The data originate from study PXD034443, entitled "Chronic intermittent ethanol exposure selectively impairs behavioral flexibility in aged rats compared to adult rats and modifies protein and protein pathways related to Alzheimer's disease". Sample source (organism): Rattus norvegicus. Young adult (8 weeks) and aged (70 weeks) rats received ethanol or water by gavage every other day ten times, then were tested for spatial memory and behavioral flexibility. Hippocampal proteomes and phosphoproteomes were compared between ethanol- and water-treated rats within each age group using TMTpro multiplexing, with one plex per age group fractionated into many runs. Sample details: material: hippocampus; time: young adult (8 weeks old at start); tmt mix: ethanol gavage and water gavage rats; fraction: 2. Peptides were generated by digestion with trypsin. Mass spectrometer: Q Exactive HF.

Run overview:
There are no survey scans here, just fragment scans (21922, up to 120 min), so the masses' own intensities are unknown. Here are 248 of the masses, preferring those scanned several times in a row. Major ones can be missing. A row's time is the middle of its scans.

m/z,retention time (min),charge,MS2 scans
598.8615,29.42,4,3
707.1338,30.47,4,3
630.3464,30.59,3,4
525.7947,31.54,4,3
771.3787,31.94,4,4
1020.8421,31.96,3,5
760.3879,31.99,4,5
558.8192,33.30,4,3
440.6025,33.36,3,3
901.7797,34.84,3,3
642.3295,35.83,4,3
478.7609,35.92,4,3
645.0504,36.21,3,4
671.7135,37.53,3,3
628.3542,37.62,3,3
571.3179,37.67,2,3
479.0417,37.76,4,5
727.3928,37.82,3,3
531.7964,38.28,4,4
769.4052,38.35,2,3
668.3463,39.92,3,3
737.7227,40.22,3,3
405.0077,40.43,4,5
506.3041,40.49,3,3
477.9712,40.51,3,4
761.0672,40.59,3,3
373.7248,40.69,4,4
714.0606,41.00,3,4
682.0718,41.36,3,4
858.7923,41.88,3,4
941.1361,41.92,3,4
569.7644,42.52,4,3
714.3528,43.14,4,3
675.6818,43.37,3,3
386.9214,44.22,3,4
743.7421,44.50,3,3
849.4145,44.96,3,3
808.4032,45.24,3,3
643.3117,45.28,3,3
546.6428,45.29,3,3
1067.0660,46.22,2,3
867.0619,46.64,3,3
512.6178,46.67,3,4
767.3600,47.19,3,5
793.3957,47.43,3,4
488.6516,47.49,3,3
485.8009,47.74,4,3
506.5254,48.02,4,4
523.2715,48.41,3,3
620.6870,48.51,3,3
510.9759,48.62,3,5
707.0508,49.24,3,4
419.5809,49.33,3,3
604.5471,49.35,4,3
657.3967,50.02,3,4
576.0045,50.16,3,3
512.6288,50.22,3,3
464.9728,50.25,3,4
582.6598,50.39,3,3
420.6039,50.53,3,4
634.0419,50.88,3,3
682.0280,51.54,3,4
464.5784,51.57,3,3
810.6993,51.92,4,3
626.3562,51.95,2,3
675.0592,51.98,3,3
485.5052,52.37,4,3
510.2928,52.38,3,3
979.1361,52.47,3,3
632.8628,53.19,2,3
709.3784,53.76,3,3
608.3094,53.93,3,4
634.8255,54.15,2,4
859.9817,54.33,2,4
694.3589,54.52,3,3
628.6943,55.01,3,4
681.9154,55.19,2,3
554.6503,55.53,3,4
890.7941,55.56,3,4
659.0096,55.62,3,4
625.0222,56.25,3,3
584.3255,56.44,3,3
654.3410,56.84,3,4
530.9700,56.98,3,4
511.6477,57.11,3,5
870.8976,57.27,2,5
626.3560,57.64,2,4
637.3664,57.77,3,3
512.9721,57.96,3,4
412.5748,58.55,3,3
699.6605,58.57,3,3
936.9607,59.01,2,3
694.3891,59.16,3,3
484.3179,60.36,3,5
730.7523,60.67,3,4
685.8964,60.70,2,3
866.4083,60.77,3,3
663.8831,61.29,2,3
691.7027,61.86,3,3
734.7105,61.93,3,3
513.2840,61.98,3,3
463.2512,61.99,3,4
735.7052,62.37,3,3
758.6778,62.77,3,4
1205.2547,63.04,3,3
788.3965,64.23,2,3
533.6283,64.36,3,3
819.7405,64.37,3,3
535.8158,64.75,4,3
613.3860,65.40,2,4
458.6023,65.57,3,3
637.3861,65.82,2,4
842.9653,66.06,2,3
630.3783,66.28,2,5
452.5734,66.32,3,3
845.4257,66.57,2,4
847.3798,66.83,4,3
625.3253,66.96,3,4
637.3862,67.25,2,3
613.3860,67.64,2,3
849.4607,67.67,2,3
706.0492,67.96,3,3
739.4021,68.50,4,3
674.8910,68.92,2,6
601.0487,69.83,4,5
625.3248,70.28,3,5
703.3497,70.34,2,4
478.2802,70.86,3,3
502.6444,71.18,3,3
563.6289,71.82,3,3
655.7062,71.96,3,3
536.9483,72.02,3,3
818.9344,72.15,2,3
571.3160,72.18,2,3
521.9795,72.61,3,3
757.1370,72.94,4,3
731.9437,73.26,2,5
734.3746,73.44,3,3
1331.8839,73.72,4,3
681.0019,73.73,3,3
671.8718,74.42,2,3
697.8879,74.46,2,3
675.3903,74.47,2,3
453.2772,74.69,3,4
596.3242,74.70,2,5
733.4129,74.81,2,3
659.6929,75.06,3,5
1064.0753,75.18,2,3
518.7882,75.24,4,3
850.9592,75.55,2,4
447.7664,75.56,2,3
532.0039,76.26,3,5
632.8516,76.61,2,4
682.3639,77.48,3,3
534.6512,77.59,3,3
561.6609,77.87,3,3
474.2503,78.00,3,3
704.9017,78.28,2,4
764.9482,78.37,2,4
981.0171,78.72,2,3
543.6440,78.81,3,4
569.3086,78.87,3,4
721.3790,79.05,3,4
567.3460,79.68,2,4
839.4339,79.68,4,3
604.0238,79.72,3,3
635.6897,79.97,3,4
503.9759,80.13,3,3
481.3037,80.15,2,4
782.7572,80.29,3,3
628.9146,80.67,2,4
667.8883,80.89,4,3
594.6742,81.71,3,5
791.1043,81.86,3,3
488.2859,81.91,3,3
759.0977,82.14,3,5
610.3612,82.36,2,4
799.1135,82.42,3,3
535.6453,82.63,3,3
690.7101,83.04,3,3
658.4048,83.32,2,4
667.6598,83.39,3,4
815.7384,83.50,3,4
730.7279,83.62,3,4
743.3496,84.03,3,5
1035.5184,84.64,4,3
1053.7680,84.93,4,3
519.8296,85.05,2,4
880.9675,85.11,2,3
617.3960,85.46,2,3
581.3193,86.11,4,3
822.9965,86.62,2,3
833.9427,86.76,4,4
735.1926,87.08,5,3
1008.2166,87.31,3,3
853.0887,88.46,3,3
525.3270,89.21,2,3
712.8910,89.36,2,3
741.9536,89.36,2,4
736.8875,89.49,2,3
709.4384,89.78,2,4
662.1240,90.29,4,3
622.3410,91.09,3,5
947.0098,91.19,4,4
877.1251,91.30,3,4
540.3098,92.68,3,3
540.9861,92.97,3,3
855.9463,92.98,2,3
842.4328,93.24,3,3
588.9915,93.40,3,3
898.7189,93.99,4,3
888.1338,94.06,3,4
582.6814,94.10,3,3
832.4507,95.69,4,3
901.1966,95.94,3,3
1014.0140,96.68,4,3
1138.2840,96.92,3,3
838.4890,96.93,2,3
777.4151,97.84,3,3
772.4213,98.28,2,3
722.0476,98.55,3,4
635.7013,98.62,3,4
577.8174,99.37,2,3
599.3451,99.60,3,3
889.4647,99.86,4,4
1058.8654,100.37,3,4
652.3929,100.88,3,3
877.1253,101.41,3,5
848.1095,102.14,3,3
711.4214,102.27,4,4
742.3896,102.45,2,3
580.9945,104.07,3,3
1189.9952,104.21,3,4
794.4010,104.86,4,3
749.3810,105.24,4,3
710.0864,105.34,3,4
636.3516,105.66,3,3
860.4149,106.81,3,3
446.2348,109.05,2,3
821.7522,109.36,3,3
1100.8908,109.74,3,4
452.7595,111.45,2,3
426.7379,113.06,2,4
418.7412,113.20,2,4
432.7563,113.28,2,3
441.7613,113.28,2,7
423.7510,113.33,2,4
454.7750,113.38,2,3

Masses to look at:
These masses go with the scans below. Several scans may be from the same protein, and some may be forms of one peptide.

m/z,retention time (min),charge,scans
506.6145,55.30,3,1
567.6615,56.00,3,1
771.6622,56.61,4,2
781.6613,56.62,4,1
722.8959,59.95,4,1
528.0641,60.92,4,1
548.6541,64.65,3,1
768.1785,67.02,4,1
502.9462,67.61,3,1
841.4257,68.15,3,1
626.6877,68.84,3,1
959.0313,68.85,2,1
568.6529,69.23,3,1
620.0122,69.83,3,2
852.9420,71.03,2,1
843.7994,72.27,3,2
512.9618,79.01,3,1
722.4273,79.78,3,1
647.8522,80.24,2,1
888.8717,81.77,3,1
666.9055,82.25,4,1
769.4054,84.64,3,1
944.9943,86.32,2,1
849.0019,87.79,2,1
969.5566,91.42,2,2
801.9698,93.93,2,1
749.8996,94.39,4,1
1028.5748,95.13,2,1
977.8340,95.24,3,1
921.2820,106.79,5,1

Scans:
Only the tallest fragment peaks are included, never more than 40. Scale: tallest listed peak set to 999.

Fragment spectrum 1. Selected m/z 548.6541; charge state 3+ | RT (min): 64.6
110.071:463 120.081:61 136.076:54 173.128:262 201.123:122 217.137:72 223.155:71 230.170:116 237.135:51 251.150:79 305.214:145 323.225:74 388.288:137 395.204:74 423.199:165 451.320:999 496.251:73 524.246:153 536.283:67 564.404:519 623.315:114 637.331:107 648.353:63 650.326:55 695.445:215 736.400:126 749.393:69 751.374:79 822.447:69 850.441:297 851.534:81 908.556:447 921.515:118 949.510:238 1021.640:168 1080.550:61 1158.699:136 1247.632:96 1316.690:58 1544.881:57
Ions assigned:
Imm-H 110.071
a(2) 173.128
b(2) 201.123
HI-CO internal 223.155
VH internal 237.135
HI internal 251.150
intact tag 305.214
GEVH internal 423.199
y(1) 451.320
y(2) 564.404
b(6) 623.315
y(3) 695.445
b(7) 736.400
a(9) 822.447
b(9) 850.441
y(5) 851.534
y(6) 908.556
a(10) 921.515
b(10) 949.510
y(7) 1021.640
b(11) 1080.550
y(8) 1158.699
y(12) 1544.881
Proposed sequence: VTGEVHIGGVMLK[+304.2071]
Certainty: confident
Source protein: FERM domain containing kindlin 2 (Fermt2, A0A8I6G699)

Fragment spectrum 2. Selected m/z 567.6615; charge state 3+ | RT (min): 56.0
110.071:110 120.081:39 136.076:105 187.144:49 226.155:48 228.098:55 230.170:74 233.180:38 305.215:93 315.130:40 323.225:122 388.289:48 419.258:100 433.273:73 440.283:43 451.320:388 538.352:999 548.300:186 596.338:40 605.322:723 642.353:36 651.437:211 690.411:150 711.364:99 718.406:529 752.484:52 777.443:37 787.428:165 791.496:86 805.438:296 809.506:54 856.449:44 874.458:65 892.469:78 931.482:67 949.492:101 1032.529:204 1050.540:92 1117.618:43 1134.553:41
Ions assigned:
intact tag 305.215
b(1) 419.258
y(1) 451.320
y(2) 538.352
b(2) 548.300
b(3) 605.322
y(3) 651.437
a(4) 690.411
b(4) 718.406
y(4) 752.484
a(5) 777.443
b(5)-H2O 787.428
y(5)-H2O 791.496
b(5) 805.438
y(5) 809.506
b(6)-H2O 874.458
b(6) 892.469
b(7)-H2O 931.482
b(7) 949.492
b(8)-H2O 1032.529
b(8) 1050.540
Proposed sequence: [+304.2071]-NEGLSSGTLSK[+304.2071]
Certainty: confident
Source protein: Triple functional domain protein (Trio, F1M0Z1)

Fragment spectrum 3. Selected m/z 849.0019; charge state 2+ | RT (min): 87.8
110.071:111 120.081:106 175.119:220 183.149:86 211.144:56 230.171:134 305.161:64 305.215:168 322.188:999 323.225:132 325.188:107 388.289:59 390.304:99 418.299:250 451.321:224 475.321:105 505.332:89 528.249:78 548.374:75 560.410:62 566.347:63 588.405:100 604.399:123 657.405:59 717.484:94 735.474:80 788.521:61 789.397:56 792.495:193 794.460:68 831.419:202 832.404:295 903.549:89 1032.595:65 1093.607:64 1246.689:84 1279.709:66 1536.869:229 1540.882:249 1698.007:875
Ions assigned:
intact tag 305.215
a(1) 390.304
b(1) 418.299
y(1) 451.321
b(2) 505.332
y(2) 566.347
b(3) 604.399
b(4) 717.484
b(5) 788.521
y(4) 794.460
b(6) 903.549
b(7) 1032.595
y(7) 1093.607
b(9) 1246.689
y(9) 1279.709
Proposed sequence: [+304.2071]-LSVLADEVDK[+304.2071]
Certainty: confident
Source protein: Myotubularin related protein 10 (Mtmr10, G3V810)

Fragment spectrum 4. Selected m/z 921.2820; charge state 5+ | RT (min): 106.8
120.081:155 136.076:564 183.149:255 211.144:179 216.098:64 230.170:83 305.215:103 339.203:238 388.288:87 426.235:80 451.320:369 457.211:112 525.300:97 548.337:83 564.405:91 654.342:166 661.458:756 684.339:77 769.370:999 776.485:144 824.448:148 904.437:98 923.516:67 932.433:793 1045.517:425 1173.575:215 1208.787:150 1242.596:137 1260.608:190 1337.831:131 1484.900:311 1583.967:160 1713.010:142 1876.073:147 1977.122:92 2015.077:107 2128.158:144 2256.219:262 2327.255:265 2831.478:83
Ions assigned:
Imm-F 120.081
Imm-Y 136.076
PL-CO internal 183.149
PL internal 211.144
QS internal 216.098
intact tag 305.215
PLQ internal 339.203
LQSP internal 426.235
y(1) 451.320
PLMD internal 457.211
b(2) 525.300
K[+304.2071]D internal 548.337
y(2) 564.405
b(3) 654.342
y(3) 661.458
PLMDNL internal 684.339
b(4) 769.370
y(4) 776.485
FEK[+304.2071]D internal 824.448
a(5) 904.437
b(5) 932.433
b(6) 1045.517
b(7) 1173.575
y(5) 1208.787
b(8)-H2O 1242.596
b(8) 1260.608
y(6) 1337.831
y(7) 1484.900
y(8) 1583.967
y(9) 1713.010
y(10) 1876.073
y(11) 1977.122
Proposed sequence: [+304.2071]-GYEDYLQSPLQPLMDNLESQTYEVFEK[+304.2071]DPIK[+304.2071]
Certainty: confident
Source protein: Protein arginine N-methyltransferase 5 (Prmt5, A6KGU5)

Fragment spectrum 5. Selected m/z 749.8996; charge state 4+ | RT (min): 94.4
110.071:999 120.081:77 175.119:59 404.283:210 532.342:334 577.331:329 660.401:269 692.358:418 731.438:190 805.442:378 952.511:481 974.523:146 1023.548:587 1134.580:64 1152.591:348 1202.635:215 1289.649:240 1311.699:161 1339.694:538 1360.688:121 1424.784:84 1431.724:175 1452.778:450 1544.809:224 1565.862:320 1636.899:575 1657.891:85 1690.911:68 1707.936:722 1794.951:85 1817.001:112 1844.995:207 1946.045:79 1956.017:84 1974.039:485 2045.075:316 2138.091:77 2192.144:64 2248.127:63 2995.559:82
Ions assigned:
Imm-H 110.071
Imm-F 120.081
y(1) 175.119
b(1) 404.283
b(2) 532.342
y(5) 577.331
b(3) 660.401
y(6) 692.358
b(4) 731.438
y(7) 805.442
y(8) 952.511
b(6) 974.523
y(9) 1023.548
y(10)-H2O 1134.580
y(10) 1152.591
b(8) 1202.635
y(11) 1289.649
a(9) 1311.699
b(9) 1339.694
y(12) 1360.688
a(10) 1424.784
y(13) 1431.724
b(10) 1452.778
y(14) 1544.809
b(11) 1565.862
b(12) 1636.899
y(15) 1657.891
b(13)-NH3 1690.911
b(13) 1707.936
y(16) 1794.951
a(14) 1817.001
b(14) 1844.995
a(15) 1946.045
b(15)-H2O 1956.017
b(15) 1974.039
b(16) 2045.075
y(19) 2138.091
b(17) 2192.144
y(20)-H2O 2248.127
Proposed sequence: [+304.2071]-VQQAQDLDHIIAAHEAFLDTITSR
Certainty: confident
Source protein: Tubulin gamma complex component 3 (Tubgcp3, A0A8I6GLP6)

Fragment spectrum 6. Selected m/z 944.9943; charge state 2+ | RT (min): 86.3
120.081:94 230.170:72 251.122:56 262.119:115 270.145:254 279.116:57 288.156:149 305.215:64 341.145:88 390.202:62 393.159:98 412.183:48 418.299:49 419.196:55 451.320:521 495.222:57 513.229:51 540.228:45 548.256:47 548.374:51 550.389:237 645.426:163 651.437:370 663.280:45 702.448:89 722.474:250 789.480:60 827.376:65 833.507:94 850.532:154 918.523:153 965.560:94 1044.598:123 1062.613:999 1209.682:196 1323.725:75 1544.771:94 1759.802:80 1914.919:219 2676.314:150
Ions assigned:
Imm-F 120.081
MF-CO internal 251.122
FN internal 262.119
b(3)-H2O 270.145
MF internal 279.116
b(3) 288.156
intact tag 305.215
PDQ internal 341.145
MFN internal 393.159
PDQA internal 412.183
b(4) 419.196
y(1) 451.320
PDQAT internal 513.229
MFNF internal 540.228
b(5)-H2O 548.256
y(2) 550.389
y(3) 651.437
b(6)-NH3 663.280
y(4) 722.474
b(7) 827.376
y(5)-NH3 833.507
y(5) 850.532
y(6) 965.560
y(7)-H2O 1044.598
y(7) 1062.613
y(8) 1209.682
y(9) 1323.725
Proposed sequence: TSVMFNFPDQATVK[+304.2071]
Certainty: confident
Source protein: Neurobeachin (Nbea, A0A8I6AP41)

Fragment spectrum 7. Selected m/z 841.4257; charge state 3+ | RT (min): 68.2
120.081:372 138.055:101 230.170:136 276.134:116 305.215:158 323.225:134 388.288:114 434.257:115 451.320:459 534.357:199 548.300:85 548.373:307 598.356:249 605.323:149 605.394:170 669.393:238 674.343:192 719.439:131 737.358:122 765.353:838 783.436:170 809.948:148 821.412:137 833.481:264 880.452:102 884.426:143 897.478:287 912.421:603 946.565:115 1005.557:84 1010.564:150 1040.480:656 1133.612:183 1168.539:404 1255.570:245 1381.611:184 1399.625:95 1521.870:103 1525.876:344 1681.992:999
Ions assigned:
Imm-F 120.081
FQ internal 276.134
intact tag 305.215
b(1) 434.257
y(1) 451.320
y(2)-CH4SO 534.357
b(2) 548.300
y(2) 598.356
b(3) 605.323
y(3)-CH4SO 605.394
y(3) 669.393
y(4)-CH4SO 719.439
a(4) 737.358
b(4) 765.353
y(4) 783.436
y(5)-CH4SO 833.481
y(5)-NH3 880.452
a(5) 884.426
y(5) 897.478
b(5) 912.421
y(6)-CH4SO 946.565
y(6) 1010.564
b(6) 1040.480
b(7) 1168.539
b(8) 1255.570
b(10)-H2O 1381.611
b(10) 1399.625
Proposed sequence: [+304.2071]-ENGC[+57.0215]FQQSGSLLNNAM[+15.9949]K[+304.2071]
Certainty: confident
Source protein: Alpha-1-macroglobulin (A1m, Q63041)

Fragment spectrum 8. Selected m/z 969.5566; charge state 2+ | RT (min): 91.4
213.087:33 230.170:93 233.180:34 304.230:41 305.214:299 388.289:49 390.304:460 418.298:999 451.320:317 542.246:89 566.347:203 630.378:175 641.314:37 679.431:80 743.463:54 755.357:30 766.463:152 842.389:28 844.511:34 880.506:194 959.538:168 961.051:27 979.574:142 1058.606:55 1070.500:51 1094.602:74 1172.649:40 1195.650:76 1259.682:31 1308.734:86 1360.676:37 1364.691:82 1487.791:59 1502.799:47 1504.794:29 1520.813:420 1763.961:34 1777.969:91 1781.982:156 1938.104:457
Ions assigned:
PD internal 213.087
intact tag 305.214
a(1) 390.304
b(1) 418.298
y(1) 451.320
PDLTD internal 542.246
y(2) 566.347
b(3) 630.378
PDLTDV internal 641.314
y(3) 679.431
b(4) 743.463
y(4) 766.463
b(5) 844.511
y(5) 880.506
b(6) 959.538
precursor-NH3 2+ 961.051
y(6) 979.574
b(7) 1058.606
y(7) 1094.602
b(8) 1172.649
y(8) 1195.650
b(9) 1259.682
y(9) 1308.734
b(11) 1487.791
y(11)-H2O 1502.799
y(11) 1520.813
precursor 1938.104
Proposed sequence: [+304.2071]-IPDLTDVNSIDK[+304.2071]
Certainty: confident
Source protein: Gamma-aminobutyric acid receptor subunit beta-1 (Gabrb1, P15431)

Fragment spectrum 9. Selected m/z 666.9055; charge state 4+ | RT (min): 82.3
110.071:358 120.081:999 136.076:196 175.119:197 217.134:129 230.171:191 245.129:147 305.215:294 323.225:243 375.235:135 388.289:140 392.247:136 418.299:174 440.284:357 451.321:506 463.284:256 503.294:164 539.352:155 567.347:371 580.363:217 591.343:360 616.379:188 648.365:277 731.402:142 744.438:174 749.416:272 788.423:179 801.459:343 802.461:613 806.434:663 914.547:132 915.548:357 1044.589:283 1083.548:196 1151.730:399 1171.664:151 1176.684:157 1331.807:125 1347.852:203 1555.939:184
Ions assigned:
intact tag 305.215
a(1) 392.247
y(1) 451.321
y(2) 580.363
b(6)-NH3 2+ 616.379
b(5) 1151.730
b(7) 1347.852
Proposed sequence: [+304.2071]-DTVVK[+304.2071]PVIVEPEGIEK[+304.2071]
Certainty: fairly confident
Source protein: Alpha-1-macroglobulin (A1m, Q63041)

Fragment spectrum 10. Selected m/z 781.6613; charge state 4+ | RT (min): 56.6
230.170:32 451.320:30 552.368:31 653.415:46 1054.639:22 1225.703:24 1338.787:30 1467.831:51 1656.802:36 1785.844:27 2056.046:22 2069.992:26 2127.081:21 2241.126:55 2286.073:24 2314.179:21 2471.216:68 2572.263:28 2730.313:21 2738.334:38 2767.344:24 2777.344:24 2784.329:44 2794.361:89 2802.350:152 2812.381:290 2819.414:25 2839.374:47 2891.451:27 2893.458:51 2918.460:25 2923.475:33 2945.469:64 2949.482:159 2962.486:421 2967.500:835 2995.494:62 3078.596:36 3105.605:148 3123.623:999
Ions assigned: -
Proposed sequence: no confident match

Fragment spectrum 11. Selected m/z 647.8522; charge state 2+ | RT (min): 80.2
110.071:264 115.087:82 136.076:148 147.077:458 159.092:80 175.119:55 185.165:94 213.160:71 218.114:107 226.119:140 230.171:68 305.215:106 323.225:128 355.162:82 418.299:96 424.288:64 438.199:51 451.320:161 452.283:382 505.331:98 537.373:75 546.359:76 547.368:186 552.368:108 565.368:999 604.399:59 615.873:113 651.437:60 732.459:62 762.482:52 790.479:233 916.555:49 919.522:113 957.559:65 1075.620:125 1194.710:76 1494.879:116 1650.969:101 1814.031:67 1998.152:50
Ions assigned:
y(1) 147.077
y(2) 218.114
PQ internal 226.119
intact tag 305.215
PQE internal 355.162
a(1) 424.288
b(1) 452.283
a(2) 537.373
b(2) 565.368
a(4) 762.482
b(4) 790.479
b(5) 919.522
Proposed sequence: [+304.2071]-FLPQETGAQ
Certainty: confident
Source protein: Patatin-like phospholipase domain containing 6 (Pnpla6, M0R715)

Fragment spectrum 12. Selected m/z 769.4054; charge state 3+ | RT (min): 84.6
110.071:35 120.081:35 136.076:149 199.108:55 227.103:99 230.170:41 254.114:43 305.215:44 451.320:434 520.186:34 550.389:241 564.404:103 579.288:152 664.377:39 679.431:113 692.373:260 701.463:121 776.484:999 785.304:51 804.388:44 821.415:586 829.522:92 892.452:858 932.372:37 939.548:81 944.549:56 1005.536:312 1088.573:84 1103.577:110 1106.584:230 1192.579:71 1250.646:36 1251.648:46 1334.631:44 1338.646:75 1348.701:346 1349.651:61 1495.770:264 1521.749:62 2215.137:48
Ions assigned:
Imm-Y 136.076
PE-CO internal 199.108
PE internal 227.103
intact tag 305.215
y(1) 451.320
y(2) 550.389
b(2) 579.288
a(3) 664.377
y(3) 679.431
b(3) 692.373
y(4) 776.484
b(4)-NH3 804.388
b(4) 821.415
b(5) 892.452
y(5) 939.548
b(6) 1005.536
b(7)-H2O 1088.573
b(7) 1106.584
b(9)-H2O 1349.651
Proposed sequence: [+304.2071]-C[+57.0215]NLEALTC[+57.0215]TYPEVK[+304.2071]
Certainty: confident
Source protein: Constitutive coactivator of peroxisome proliferator-activated receptor gamma (Fam120b, A0A0G2K8J8)

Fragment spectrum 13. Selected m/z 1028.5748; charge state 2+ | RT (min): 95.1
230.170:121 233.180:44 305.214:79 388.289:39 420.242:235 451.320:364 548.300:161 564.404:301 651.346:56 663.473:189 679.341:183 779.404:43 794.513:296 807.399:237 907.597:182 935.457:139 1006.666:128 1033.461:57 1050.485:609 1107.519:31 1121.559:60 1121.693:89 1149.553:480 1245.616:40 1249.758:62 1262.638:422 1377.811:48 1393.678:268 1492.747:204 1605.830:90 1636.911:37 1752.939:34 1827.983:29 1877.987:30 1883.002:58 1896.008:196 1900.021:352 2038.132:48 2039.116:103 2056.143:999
Ions assigned:
intact tag 305.214
b(1) 420.242
y(1) 451.320
b(2) 548.300
y(2) 564.404
a(3) 651.346
y(3) 663.473
b(3) 679.341
a(4) 779.404
y(4) 794.513
b(4) 807.399
y(5) 907.597
b(5) 935.457
y(6) 1006.666
b(6)-NH3 1033.461
b(6) 1050.485
a(7) 1121.559
y(7) 1121.693
b(7) 1149.553
b(8)-NH3 1245.616
y(8) 1249.758
b(8) 1262.638
y(9) 1377.811
b(9) 1393.678
b(10) 1492.747
b(11) 1605.830
y(11) 1636.911
precursor 2056.143
Proposed sequence: [+304.2071]-DQMQQDVIMVLK[+304.2071]
Certainty: confident
Source protein: Neurobeachin (Nbea, A0A8I6AP41)

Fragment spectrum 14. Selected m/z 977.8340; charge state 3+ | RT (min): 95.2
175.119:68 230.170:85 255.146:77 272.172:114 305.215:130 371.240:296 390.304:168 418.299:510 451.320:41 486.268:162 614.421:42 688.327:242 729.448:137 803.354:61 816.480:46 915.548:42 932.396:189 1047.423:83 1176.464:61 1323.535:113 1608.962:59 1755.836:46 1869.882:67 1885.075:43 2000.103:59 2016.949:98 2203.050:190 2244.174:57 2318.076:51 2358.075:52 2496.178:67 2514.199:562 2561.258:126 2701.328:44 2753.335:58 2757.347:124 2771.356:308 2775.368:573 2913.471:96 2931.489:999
Ions assigned:
y(1) 175.119
y(2)-NH3 255.146
y(2) 272.172
intact tag 305.215
y(3) 371.240
a(1) 390.304
b(1) 418.299
y(4) 486.268
b(3) 614.421
y(6) 688.327
b(4) 729.448
y(7) 803.354
b(5) 816.480
b(6) 915.548
y(8) 932.396
y(9) 1047.423
y(10) 1176.464
y(11) 1323.535
b(9) 1608.962
y(12) 1755.836
y(13) 1869.882
b(11) 1885.075
b(12) 2000.103
y(14) 2016.949
y(16) 2203.050
b(14) 2244.174
y(17) 2318.076
y(19)-H2O 2496.178
y(19) 2514.199
b(17) 2561.258
precursor 2931.489
Proposed sequence: [+304.2071]-LPVDSVFNK[+304.2071]FEDEDSDDVPR
Certainty: confident
Source protein: RNA-binding protein 25 (Rbm25, A0A8I6GMR5)

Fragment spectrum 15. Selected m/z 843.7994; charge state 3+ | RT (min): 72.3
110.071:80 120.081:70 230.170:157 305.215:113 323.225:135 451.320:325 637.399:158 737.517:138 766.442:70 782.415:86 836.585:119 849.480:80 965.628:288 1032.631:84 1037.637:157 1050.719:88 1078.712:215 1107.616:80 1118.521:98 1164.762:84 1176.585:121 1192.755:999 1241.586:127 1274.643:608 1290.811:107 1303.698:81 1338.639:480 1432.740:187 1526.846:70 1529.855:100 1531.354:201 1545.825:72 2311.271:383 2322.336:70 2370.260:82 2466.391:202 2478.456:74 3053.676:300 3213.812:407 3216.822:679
Ions assigned:
intact tag 305.215
y(1) 451.320
y(2) 637.399
b(1) 737.517
y(3) 766.442
b(2) 836.585
y(4)-CH4SO 849.480
b(3) 965.628
a(4) 1050.719
b(4) 1078.712
a(5) 1164.762
y(7)-CH4SO 1176.585
b(5) 1192.755
Proposed sequence: [+304.2071]-K[+304.2071]VEINPPDDM[+15.9949]EWK[+304.2071]
Certainty: confident
Source protein: Protein SGT1 homolog (Sugt1, B0BN85)

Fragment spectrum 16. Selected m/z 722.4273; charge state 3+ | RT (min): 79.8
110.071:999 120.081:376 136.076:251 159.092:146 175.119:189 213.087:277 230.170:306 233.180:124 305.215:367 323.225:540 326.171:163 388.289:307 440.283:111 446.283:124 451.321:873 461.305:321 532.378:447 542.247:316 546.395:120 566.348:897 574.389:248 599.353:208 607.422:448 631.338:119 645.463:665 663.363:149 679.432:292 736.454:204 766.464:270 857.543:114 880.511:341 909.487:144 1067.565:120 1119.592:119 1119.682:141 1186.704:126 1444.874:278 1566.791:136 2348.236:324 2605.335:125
Against scan 8, this peptide measures about 227.16 Da heavier. Shared peaks include scan 8's y(1), y(2), y(3), y(4) and y(5). Moved by the same mass: that scan's b(1) to 645.463 (b(3) here), b(3) to 857.543 (b(5) here), b(6) to 1186.704 (b(8) here).
Ions assigned:
intact tag 305.215
IPD internal 326.171
y(1) 451.321
b(2) 532.378
PDLTD internal 542.247
y(2) 566.348
b(3) 645.463
y(3) 679.432
y(4) 766.464
b(5) 857.543
y(5) 880.511
b(8) 1186.704
Proposed sequence: VK[+304.2071]IPDLTDVNSIDK[+304.2071]
Certainty: confident
Source protein: Gamma-aminobutyric acid receptor subunit beta-1 (Gabrb1, P15431)

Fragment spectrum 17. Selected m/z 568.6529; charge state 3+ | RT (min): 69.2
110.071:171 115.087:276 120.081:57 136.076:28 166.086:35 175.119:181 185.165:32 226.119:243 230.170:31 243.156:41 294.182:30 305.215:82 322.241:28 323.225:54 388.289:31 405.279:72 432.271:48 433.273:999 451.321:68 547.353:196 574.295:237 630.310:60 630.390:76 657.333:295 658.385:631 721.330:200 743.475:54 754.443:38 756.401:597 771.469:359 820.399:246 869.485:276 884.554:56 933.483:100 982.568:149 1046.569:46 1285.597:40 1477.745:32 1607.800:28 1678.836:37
Ions assigned:
y(1) 175.119
PQ internal 226.119
intact tag 305.215
a(1) 405.279
b(1) 433.273
y(5) 574.295
a(3) 630.390
y(6)-CH4SO 657.333
b(3) 658.385
y(6) 721.330
a(4) 743.475
b(4)-NH3 754.443
y(7)-CH4SO 756.401
b(4) 771.469
y(7) 820.399
y(8)-CH4SO 869.485
b(5) 884.554
y(8) 933.483
y(9)-CH4SO 982.568
y(9) 1046.569
Proposed sequence: [+304.2071]-QPQLIVM[+15.9949]GNLDR
Certainty: confident
Source protein: Protocadherin 1 (Pcdh1, A0A8I5XVV3)

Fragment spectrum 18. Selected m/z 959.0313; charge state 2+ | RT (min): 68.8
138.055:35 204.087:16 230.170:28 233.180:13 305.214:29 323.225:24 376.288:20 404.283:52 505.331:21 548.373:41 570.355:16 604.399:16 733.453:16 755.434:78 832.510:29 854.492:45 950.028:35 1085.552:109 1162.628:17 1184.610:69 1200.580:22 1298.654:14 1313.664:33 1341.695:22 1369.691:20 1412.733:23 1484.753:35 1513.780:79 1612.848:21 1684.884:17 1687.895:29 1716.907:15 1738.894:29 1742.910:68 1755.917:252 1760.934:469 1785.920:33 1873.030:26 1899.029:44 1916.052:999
Ions assigned:
intact tag 305.214
a(1) 376.288
b(1) 404.283
b(2) 505.331
y(2) 548.373
b(3) 604.399
y(4) 733.453
b(5) 832.510
precursor-H2O 2+ 950.028
y(7) 1085.552
b(8) 1184.610
y(8) 1200.580
b(9) 1298.654
y(9) 1313.664
a(10) 1341.695
b(10) 1369.691
y(10) 1412.733
y(11) 1513.780
Proposed sequence: [+304.2071]-VTVLDTNDNAPK[+304.2071] with a sodium ion in place of a proton (+21.982 Da) (unlocalised)
Certainty: fairly confident
Source protein: Protocadherin 1 (Pcdh1, A0A8I5XVV3)

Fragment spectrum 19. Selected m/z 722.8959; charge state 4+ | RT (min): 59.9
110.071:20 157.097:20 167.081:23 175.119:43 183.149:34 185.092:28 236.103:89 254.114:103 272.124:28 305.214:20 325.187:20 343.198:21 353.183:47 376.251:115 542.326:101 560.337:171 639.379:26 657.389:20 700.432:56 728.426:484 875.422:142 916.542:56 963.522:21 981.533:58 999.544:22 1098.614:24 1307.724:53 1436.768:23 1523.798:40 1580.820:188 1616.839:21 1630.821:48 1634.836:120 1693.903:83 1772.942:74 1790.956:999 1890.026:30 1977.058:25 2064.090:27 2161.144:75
Ions assigned:
PS-CO internal 157.097
PS-H2O internal 167.081
y(1) 175.119
PS internal 185.092
PSS-H2O internal 254.114
PSS internal 272.124
intact tag 305.214
PSPA internal 353.183
b(1) 376.251
b(3)-H2O 542.326
b(3) 560.337
b(4)-H2O 639.379
b(4) 657.389
a(5) 700.432
b(5) 728.426
y(8) 875.422
PLGSEK[+304.2071] internal 916.542
precursor 3+ 963.522
b(8)-H2O 981.533
b(8) 999.544
b(9) 1098.614
y(9) 1307.724
y(10) 1436.768
y(11) 1523.798
y(12) 1580.820
y(13) 1693.903
y(14)-H2O 1772.942
y(14) 1790.956
y(15) 1890.026
y(16) 1977.058
y(17) 2064.090
y(18) 2161.144
Proposed sequence: [+304.2071]-APSPAPSSVPLGSEK[+304.2071]PSSVSQDR
Certainty: confident
Source protein: Ankyrin repeat domain-containing protein 17 (Ankrd17, A0A8I6AAR9)

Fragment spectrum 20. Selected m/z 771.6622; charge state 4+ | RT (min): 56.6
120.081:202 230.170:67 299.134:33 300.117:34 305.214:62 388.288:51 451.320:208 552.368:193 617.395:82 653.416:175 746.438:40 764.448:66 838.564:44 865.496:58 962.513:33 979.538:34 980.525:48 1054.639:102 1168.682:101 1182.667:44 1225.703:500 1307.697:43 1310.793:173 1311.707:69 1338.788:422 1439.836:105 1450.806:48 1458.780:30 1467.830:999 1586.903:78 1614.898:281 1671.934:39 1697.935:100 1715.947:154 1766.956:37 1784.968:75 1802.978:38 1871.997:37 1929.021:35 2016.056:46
Ions assigned:
Imm-F 120.081
intact tag 305.214
y(1) 451.320
y(2) 552.368
y(3) 653.416
y(4)-H2O 746.438
y(4) 764.448
b(2) 838.564
y(5) 865.496
y(6)-NH3 962.513
y(6) 979.538
b(4) 1054.639
b(5) 1168.682
b(6) 1225.703
a(7) 1310.793
b(7) 1338.788
a(8) 1439.836
b(8)-NH3 1450.806
b(8) 1467.830
a(9) 1586.903
b(9) 1614.898
b(10)-H2O 1697.935
b(10) 1715.947
b(11)-H2O 1784.968
b(11) 1802.978
b(12)-H2O 1871.997
b(13)-H2O 1929.021
b(14)-H2O 2016.056
Proposed sequence: [+304.2071]-TK[+304.2071]SENGLEFTSSGSANTE[-18.0106]TTK[+304.2071]
Certainty: leaning
Lower-ranked matches: [+304.2071]-TK[+304.2071]SENGLEFTSSGSANTET[-18.0106]TK[+304.2071] (doubtful); [+304.2071]-TK[+304.2071]SENGLEFTSSGSANT[-18.0106]ETTK[+304.2071] (doubtful)
Source protein: Non-selective voltage-gated ion channel VDAC1 (Vdac1, Q9Z2L0)

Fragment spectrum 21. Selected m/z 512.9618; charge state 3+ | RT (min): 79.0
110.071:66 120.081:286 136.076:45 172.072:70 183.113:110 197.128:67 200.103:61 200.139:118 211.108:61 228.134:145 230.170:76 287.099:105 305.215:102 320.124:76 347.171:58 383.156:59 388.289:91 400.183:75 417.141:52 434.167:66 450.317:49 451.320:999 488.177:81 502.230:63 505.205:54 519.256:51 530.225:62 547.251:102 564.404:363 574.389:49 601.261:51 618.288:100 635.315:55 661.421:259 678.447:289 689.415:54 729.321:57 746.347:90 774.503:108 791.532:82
Ions assigned:
LN-CO internal 200.139
LN internal 228.134
intact tag 305.215
y(1) 451.320
y(2) 564.404
y(3)-NH3 661.421
y(3) 678.447
b(3) 746.347
y(4)-NH3 774.503
y(4) 791.532
Proposed sequence: [+304.2071]-M[+15.9949]T[+79.9663]LLNIK[+304.2071]
Certainty: confident
Source protein: Centrosomal protein 152 (Predicted) (Cep152_predicted, A6HPX1)

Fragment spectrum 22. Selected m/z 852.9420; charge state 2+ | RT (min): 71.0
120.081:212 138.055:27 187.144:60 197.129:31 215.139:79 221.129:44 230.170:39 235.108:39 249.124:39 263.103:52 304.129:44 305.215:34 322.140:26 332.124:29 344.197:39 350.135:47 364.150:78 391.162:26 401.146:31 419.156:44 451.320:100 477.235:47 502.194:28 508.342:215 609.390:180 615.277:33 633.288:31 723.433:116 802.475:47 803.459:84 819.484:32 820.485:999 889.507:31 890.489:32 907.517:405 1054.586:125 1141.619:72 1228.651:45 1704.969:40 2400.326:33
Ions assigned:
Imm-F 120.081
a(2) 187.144
b(2)-H2O 197.129
b(2) 215.139
TF-CO internal 221.129
SF internal 235.108
TF internal 249.124
FD internal 263.103
SSF-H2O internal 304.129
intact tag 305.215
SSF internal 322.140
FDS-H2O internal 332.124
b(3)-H2O 344.197
FDS internal 350.135
TFD internal 364.150
y(1) 451.320
b(4) 477.235
y(2) 508.342
y(3) 609.390
b(6)-H2O 633.288
y(4) 723.433
y(5)-H2O 802.475
y(5)-NH3 803.459
y(5) 820.485
y(6)-H2O 889.507
y(6)-NH3 890.489
y(6) 907.517
y(7) 1054.586
y(8) 1141.619
y(9) 1228.651
Proposed sequence: LTFDSSFSPNTGK[+304.2071]
Certainty: confident
Source protein: Non-selective voltage-gated ion channel VDAC1 (Vdac1, Q9Z2L0)

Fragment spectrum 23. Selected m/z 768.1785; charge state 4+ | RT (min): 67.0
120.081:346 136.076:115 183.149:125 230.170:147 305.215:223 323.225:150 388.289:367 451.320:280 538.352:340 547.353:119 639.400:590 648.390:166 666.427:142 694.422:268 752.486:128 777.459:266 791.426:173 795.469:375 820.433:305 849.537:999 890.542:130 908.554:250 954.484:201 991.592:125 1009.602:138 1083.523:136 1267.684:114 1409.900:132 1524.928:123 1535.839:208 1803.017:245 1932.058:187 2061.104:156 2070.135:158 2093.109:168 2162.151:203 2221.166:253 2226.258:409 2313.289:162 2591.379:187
Ions assigned:
Imm-F 120.081
Imm-Y 136.076
intact tag 305.215
y(1) 451.320
y(2) 538.352
b(3) 547.353
y(3) 639.400
a(4) 666.427
b(4) 694.422
y(4) 752.486
b(5)-H2O 777.459
DDK[+304.2071]Q internal 791.426
b(5) 795.469
y(5) 849.537
b(6)-H2O 890.542
b(6) 908.554
b(7)-H2O 991.592
b(7) 1009.602
b(9) 1267.684
y(7) 1409.900
y(8) 1524.928
y(10) 1803.017
y(11) 1932.058
y(12) 2061.104
b(13) 2093.109
y(13) 2162.151
b(14) 2221.166
Proposed sequence: K[+304.2071]GGFTLTEEYDDK[+304.2071]QPLTSK[+304.2071]
Certainty: fairly confident
Lower-ranked matches: [+304.2071]-KGGFTLTEEYDDK[+304.2071]QPLTSK[+304.2071] (doubtful)
Source protein: Na-Ca exchanger isoform NACA4 (Q78E95)

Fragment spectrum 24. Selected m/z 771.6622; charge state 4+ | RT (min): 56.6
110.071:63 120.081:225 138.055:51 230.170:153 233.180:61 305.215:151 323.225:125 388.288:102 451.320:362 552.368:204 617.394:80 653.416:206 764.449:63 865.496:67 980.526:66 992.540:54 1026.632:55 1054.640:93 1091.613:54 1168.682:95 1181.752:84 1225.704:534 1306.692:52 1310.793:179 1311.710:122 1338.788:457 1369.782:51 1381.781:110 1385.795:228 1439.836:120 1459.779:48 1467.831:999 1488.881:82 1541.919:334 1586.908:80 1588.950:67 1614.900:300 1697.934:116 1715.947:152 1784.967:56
Ions assigned:
Imm-F 120.081
intact tag 305.215
y(1) 451.320
y(2) 552.368
y(3) 653.416
y(4)-H2O 764.449
y(5)-H2O 865.496
y(6)-NH3 980.526
b(4) 1054.640
b(5) 1168.682
b(6) 1225.704
a(7) 1310.793
b(7) 1338.788
a(8) 1439.836
b(8) 1467.831
a(9) 1586.908
b(9) 1614.900
b(10)-H2O 1697.934
b(10) 1715.947
b(11) 1784.967
Proposed sequence: [+304.2071]-TK[+304.2071]SENGLEFTS[-18.0106]SGSANTETTK[+304.2071]
Certainty: doubtful
Lower-ranked matches: [+304.2071]-TK[+304.2071]SENGLEFTSSGSANTE[-18.0106]TTK[+304.2071] (doubtful); [+304.2071]-TK[+304.2071]SENGLEFTSSGSANT[-18.0106]ETTK[+304.2071] (doubtful); [+304.2071]-TK[+304.2071]SENGLEFTSS[-18.0106]GSANTETTK[+304.2071] (doubtful)
Source protein: Non-selective voltage-gated ion channel VDAC1 (Vdac1, Q9Z2L0), if the peptide is right

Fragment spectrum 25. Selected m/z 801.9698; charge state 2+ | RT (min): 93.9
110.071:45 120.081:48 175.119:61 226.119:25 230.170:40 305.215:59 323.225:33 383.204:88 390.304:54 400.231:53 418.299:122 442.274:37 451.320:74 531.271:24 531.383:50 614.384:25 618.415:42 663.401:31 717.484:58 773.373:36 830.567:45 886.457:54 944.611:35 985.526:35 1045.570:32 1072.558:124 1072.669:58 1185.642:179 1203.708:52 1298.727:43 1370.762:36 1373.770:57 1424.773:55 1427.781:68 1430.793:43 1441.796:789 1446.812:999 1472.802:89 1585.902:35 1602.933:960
Ions assigned:
y(1) 175.119
intact tag 305.215
y(3)-NH3 383.204
a(1) 390.304
y(3) 400.231
b(1) 418.299
y(4) 531.271
b(2) 531.383
b(3) 618.415
b(4) 717.484
y(6) 773.373
b(5) 830.567
y(7) 886.457
b(6) 944.611
y(8) 985.526
y(9) 1072.558
b(7) 1072.669
y(10) 1185.642
b(8) 1203.708
precursor 1602.933
Proposed sequence: [+304.2071]-LLSVLNQMPQR
Certainty: confident
Source protein: Neurobeachin (Nbea, A0A8I6AP41)

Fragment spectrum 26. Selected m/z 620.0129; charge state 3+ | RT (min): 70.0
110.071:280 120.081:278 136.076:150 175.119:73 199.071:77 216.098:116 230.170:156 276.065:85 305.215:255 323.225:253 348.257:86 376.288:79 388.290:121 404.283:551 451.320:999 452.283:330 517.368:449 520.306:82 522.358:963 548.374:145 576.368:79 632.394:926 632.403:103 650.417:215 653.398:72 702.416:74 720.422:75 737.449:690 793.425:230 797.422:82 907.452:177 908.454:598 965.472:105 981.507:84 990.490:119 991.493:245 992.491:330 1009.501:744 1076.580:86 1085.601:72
Ions assigned:
SQ internal 216.098
DC[+57.0215] internal 276.065
intact tag 305.215
a(1) 376.288
b(1) 404.283
y(1) 451.320
b(2) 517.368
y(2) 522.358
b(3) 632.394
y(3)-H2O 632.403
y(3) 650.417
y(4)-NH3 720.422
y(4) 737.449
b(5) 907.452
b(6)-H2O 990.490
Proposed sequence: [+304.2071]-VLDC[+57.0215]DTISQAK[+304.2071]
Certainty: confident
Source protein: Plexin-B1 (Plxnb1, D3ZDX5)

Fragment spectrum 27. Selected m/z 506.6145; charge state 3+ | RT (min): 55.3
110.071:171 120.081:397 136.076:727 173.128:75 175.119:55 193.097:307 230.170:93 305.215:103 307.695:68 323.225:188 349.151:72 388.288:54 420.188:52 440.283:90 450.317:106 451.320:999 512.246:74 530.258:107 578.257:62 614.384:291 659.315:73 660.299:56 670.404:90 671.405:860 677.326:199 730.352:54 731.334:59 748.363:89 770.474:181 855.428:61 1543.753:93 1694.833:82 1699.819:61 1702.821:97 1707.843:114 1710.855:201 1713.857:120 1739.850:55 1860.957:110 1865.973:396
Ions assigned:
Imm-F 120.081
Imm-Y 136.076
a(2) 173.128
intact tag 305.215
y(2) 2+ 307.695
SNF internal 349.151
SNFA internal 420.188
y(1) 451.320
b(5)-H2O 512.246
b(5) 530.258
y(2) 614.384
b(6)-H2O 659.315
b(6)-NH3 660.299
y(3) 671.405
b(6) 677.326
b(7)-H2O 730.352
b(7)-NH3 731.334
b(7) 748.363
y(4) 770.474
Proposed sequence: VTQSNFAVGYK[+304.2071]
Certainty: confident
Source protein: Non-selective voltage-gated ion channel VDAC1 (Vdac1, Q9Z2L0)

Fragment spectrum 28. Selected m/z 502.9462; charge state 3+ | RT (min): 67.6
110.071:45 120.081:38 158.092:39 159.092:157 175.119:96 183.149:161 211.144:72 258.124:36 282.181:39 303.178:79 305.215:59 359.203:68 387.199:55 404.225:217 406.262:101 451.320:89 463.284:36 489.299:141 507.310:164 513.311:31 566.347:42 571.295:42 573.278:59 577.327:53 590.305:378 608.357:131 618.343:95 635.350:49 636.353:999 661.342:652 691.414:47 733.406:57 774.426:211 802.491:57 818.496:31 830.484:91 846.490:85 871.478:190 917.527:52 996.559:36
Ions assigned:
y(1)-NH3 158.092
Imm-W 159.092
y(1) 175.119
PL-CO internal 183.149
PL internal 211.144
AW internal 258.124
PLA internal 282.181
y(3) 303.178
intact tag 305.215
y(4)-NH3 387.199
y(4) 404.225
b(1) 406.262
b(2)-H2O 489.299
b(2) 507.310
y(5)-NH3 573.278
y(5) 590.305
a(3) 608.357
b(3)-H2O 618.343
b(3) 636.353
y(6) 661.342
b(4) 733.406
y(7) 774.426
a(5) 818.496
b(5) 846.490
y(8) 871.478
b(6) 917.527
Proposed sequence: [+304.2071]-TTEPLAWTGAR
Certainty: confident
Source protein: Serine/threonine-protein phosphatase PGAM5, mitochondrial (Pgam5, Q562B5)

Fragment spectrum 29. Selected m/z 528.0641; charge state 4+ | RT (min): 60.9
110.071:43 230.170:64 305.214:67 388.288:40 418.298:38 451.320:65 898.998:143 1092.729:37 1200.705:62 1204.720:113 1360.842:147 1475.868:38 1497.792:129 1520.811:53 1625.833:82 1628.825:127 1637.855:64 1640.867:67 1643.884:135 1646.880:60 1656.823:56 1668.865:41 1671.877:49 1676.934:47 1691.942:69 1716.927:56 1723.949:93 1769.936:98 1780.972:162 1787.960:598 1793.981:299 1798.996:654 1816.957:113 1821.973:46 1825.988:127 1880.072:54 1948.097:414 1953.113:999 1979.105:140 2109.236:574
Ions assigned: -
Proposed sequence: no reliable match

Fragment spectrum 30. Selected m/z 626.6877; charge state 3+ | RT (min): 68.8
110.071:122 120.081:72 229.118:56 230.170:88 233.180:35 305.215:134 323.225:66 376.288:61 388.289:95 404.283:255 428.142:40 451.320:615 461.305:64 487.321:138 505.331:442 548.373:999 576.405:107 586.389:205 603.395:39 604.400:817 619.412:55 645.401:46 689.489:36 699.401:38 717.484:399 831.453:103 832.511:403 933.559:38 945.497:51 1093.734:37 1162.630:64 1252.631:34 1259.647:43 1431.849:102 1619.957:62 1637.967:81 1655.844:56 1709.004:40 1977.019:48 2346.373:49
Compared with scan 18, this peptide measures about 39.01 Da lighter. The peaks in common include that scan's b(1), b(2), b(3), b(5) and y(2). Moved by the same mass: that scan's b(9) to 1259.647.
Ions assigned:
LD internal 229.118
intact tag 305.215
a(1) 376.288
b(1) 404.283
TNDN[-17.0265] internal 428.142
y(1) 451.320
b(2)-H2O 487.321
b(2) 505.331
y(2) 548.373
a(3) 576.405
b(3)-H2O 586.389
b(3) 604.400
y(3) 619.412
a(4) 689.489
y(4)-NH3 699.401
b(4) 717.484
y(5) 831.453
b(5) 832.511
b(6) 933.559
y(6) 945.497
b(8) 1162.630
b(9) 1259.647
Proposed sequence: [+304.2071]-VTVLDTNDN[-17.0265]APK[+304.2071]
Certainty: fairly confident
Source protein: Protocadherin 1 (Pcdh1, A0A8I5XVV3)

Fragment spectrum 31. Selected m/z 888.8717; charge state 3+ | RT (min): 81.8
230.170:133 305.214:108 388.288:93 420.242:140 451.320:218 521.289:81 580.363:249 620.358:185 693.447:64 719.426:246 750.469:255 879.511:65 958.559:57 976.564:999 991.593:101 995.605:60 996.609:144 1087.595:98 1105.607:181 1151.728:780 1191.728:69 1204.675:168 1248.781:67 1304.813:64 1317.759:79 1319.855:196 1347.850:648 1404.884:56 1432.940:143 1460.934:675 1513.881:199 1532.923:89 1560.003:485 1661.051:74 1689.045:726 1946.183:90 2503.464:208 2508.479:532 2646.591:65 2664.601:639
The same neutral mass as scan 9, in a different charge state and at about the same time. The peaks in common include that scan's b(5), b(7), y(1) and y(2).
Ions assigned:
intact tag 305.214
b(1) 420.242
y(1) 451.320
b(2) 521.289
y(2) 580.363
b(3) 620.358
y(3) 693.447
b(4) 719.426
y(4) 750.469
y(5) 879.511
y(6)-H2O 958.559
y(6) 976.564
y(7)-H2O 1087.595
y(7) 1105.607
b(5) 1151.728
y(8) 1204.675
b(6) 1248.781
y(9) 1317.759
a(7) 1319.855
b(7) 1347.850
a(8) 1432.940
b(8) 1460.934
y(11) 1513.881
b(9) 1560.003
a(10) 1661.051
b(10) 1689.045
y(12) 1946.183
precursor 2664.601
Proposed sequence: [+304.2071]-DTVVK[+304.2071]PVIVEPEGIEK[+304.2071]
Certainty: confident
Source protein: Alpha-1-macroglobulin (A1m, Q63041)

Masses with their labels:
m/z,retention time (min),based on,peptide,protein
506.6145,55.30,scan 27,VTQSNFAVGYK[+304.2071],Vdac1
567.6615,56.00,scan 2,[+304.2071]-NEGLSSGTLSK[+304.2071],Trio
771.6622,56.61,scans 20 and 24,[+304.2071]-TK[+304.2071]SENGLEFTSSGSANTE[-18.0106]TTK[+304.2071] (site uncertain),Vdac1
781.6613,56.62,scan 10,unassigned,-
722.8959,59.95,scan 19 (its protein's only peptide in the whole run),[+304.2071]-APSPAPSSVPLGSEK[+304.2071]PSSVSQDR,Ankrd17 (rests on one peptide)
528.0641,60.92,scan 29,unassigned,-
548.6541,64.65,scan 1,VTGEVHIGGVMLK[+304.2071],Fermt2
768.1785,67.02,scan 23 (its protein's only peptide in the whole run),K[+304.2071]GGFTLTEEYDDK[+304.2071]QPLTSK[+304.2071] (site uncertain),Na-Ca exchanger isoform NACA4 (Q78E95) (rests on one peptide)
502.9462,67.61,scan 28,[+304.2071]-TTEPLAWTGAR,Pgam5
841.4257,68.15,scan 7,[+304.2071]-ENGC[+57.0215]FQQSGSLLNNAM[+15.9949]K[+304.2071],A1m
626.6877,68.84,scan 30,[+304.2071]-VTVLDTNDN[-17.0265]APK[+304.2071],Pcdh1
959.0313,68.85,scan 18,"[+304.2071]-VTVLDTNDNAPK[+304.2071] plus a sodium ion in place of a proton (+21.982 Da), site not determined",Pcdh1
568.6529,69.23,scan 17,[+304.2071]-QPQLIVM[+15.9949]GNLDR,Pcdh1
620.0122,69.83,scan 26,[+304.2071]-VLDC[+57.0215]DTISQAK[+304.2071],Plxnb1
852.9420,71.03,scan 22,LTFDSSFSPNTGK[+304.2071],Vdac1
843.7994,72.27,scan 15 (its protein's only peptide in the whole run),[+304.2071]-K[+304.2071]VEINPPDDM[+15.9949]EWK[+304.2071],Sugt1 (rests on one peptide)
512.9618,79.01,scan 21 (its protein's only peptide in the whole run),[+304.2071]-M[+15.9949]T[+79.9663]LLNIK[+304.2071],Centrosomal protein 152 (Predicted) (A6HPX1) (rests on one peptide)
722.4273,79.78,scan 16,VK[+304.2071]IPDLTDVNSIDK[+304.2071],Gabrb1
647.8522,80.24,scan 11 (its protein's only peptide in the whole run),[+304.2071]-FLPQETGAQ,Pnpla6 (rests on one peptide)
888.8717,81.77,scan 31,[+304.2071]-DTVVK[+304.2071]PVIVEPEGIEK[+304.2071],A1m
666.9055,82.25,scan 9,[+304.2071]-DTVVK[+304.2071]PVIVEPEGIEK[+304.2071],A1m
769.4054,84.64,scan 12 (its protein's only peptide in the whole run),[+304.2071]-C[+57.0215]NLEALTC[+57.0215]TYPEVK[+304.2071],Fam120b (rests on one peptide)
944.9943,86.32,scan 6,TSVMFNFPDQATVK[+304.2071],Nbea
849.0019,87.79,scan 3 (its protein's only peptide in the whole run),[+304.2071]-LSVLADEVDK[+304.2071],Mtmr10 (rests on one peptide)
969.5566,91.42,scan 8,[+304.2071]-IPDLTDVNSIDK[+304.2071],Gabrb1
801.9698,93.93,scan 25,[+304.2071]-LLSVLNQMPQR,Nbea
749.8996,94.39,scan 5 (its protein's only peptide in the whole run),[+304.2071]-VQQAQDLDHIIAAHEAFLDTITSR,Tubgcp3 (rests on one peptide)
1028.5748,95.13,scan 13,[+304.2071]-DQMQQDVIMVLK[+304.2071],Nbea
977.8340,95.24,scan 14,[+304.2071]-LPVDSVFNK[+304.2071]FEDEDSDDVPR,Rbm25
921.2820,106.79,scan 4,[+304.2071]-GYEDYLQSPLQPLMDNLESQTYEVFEK[+304.2071]DPIK[+304.2071],Prmt5

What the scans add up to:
- Scans 6, 13 and 25: 3 peptides of Neurobeachin (Nbea, A0A8I6AP41). These scans cover residues 208-218, 2224-2237 and 2591-2602 of its 2956 residues.
- Scans 7, 9 and 31: 2 peptides of Alpha-1-macroglobulin (A1m, Q63041). These scans cover residues 911-926 and 1091-1107 of its 1500 residues.
- Scans 8 and 16: 2 peptides of Gamma-aminobutyric acid receptor subunit beta-1 (Gabrb1, P15431). These scans cover residues 438-451 of its 474 residues.
- Scans 17, 18 and 30: 2 peptides of Protocadherin 1 (Pcdh1, A0A8I5XVV3). These scans cover residues 222-233 and 261-272 of its 1231 residues.
- Scans 20, 22 and 27: 3 peptides of Non-selective voltage-gated ion channel VDAC1 (Vdac1, Q9Z2L0). These scans cover residues 33-53, 97-109 and 164-174 of its 283 residues. Scan 24 may belong here too.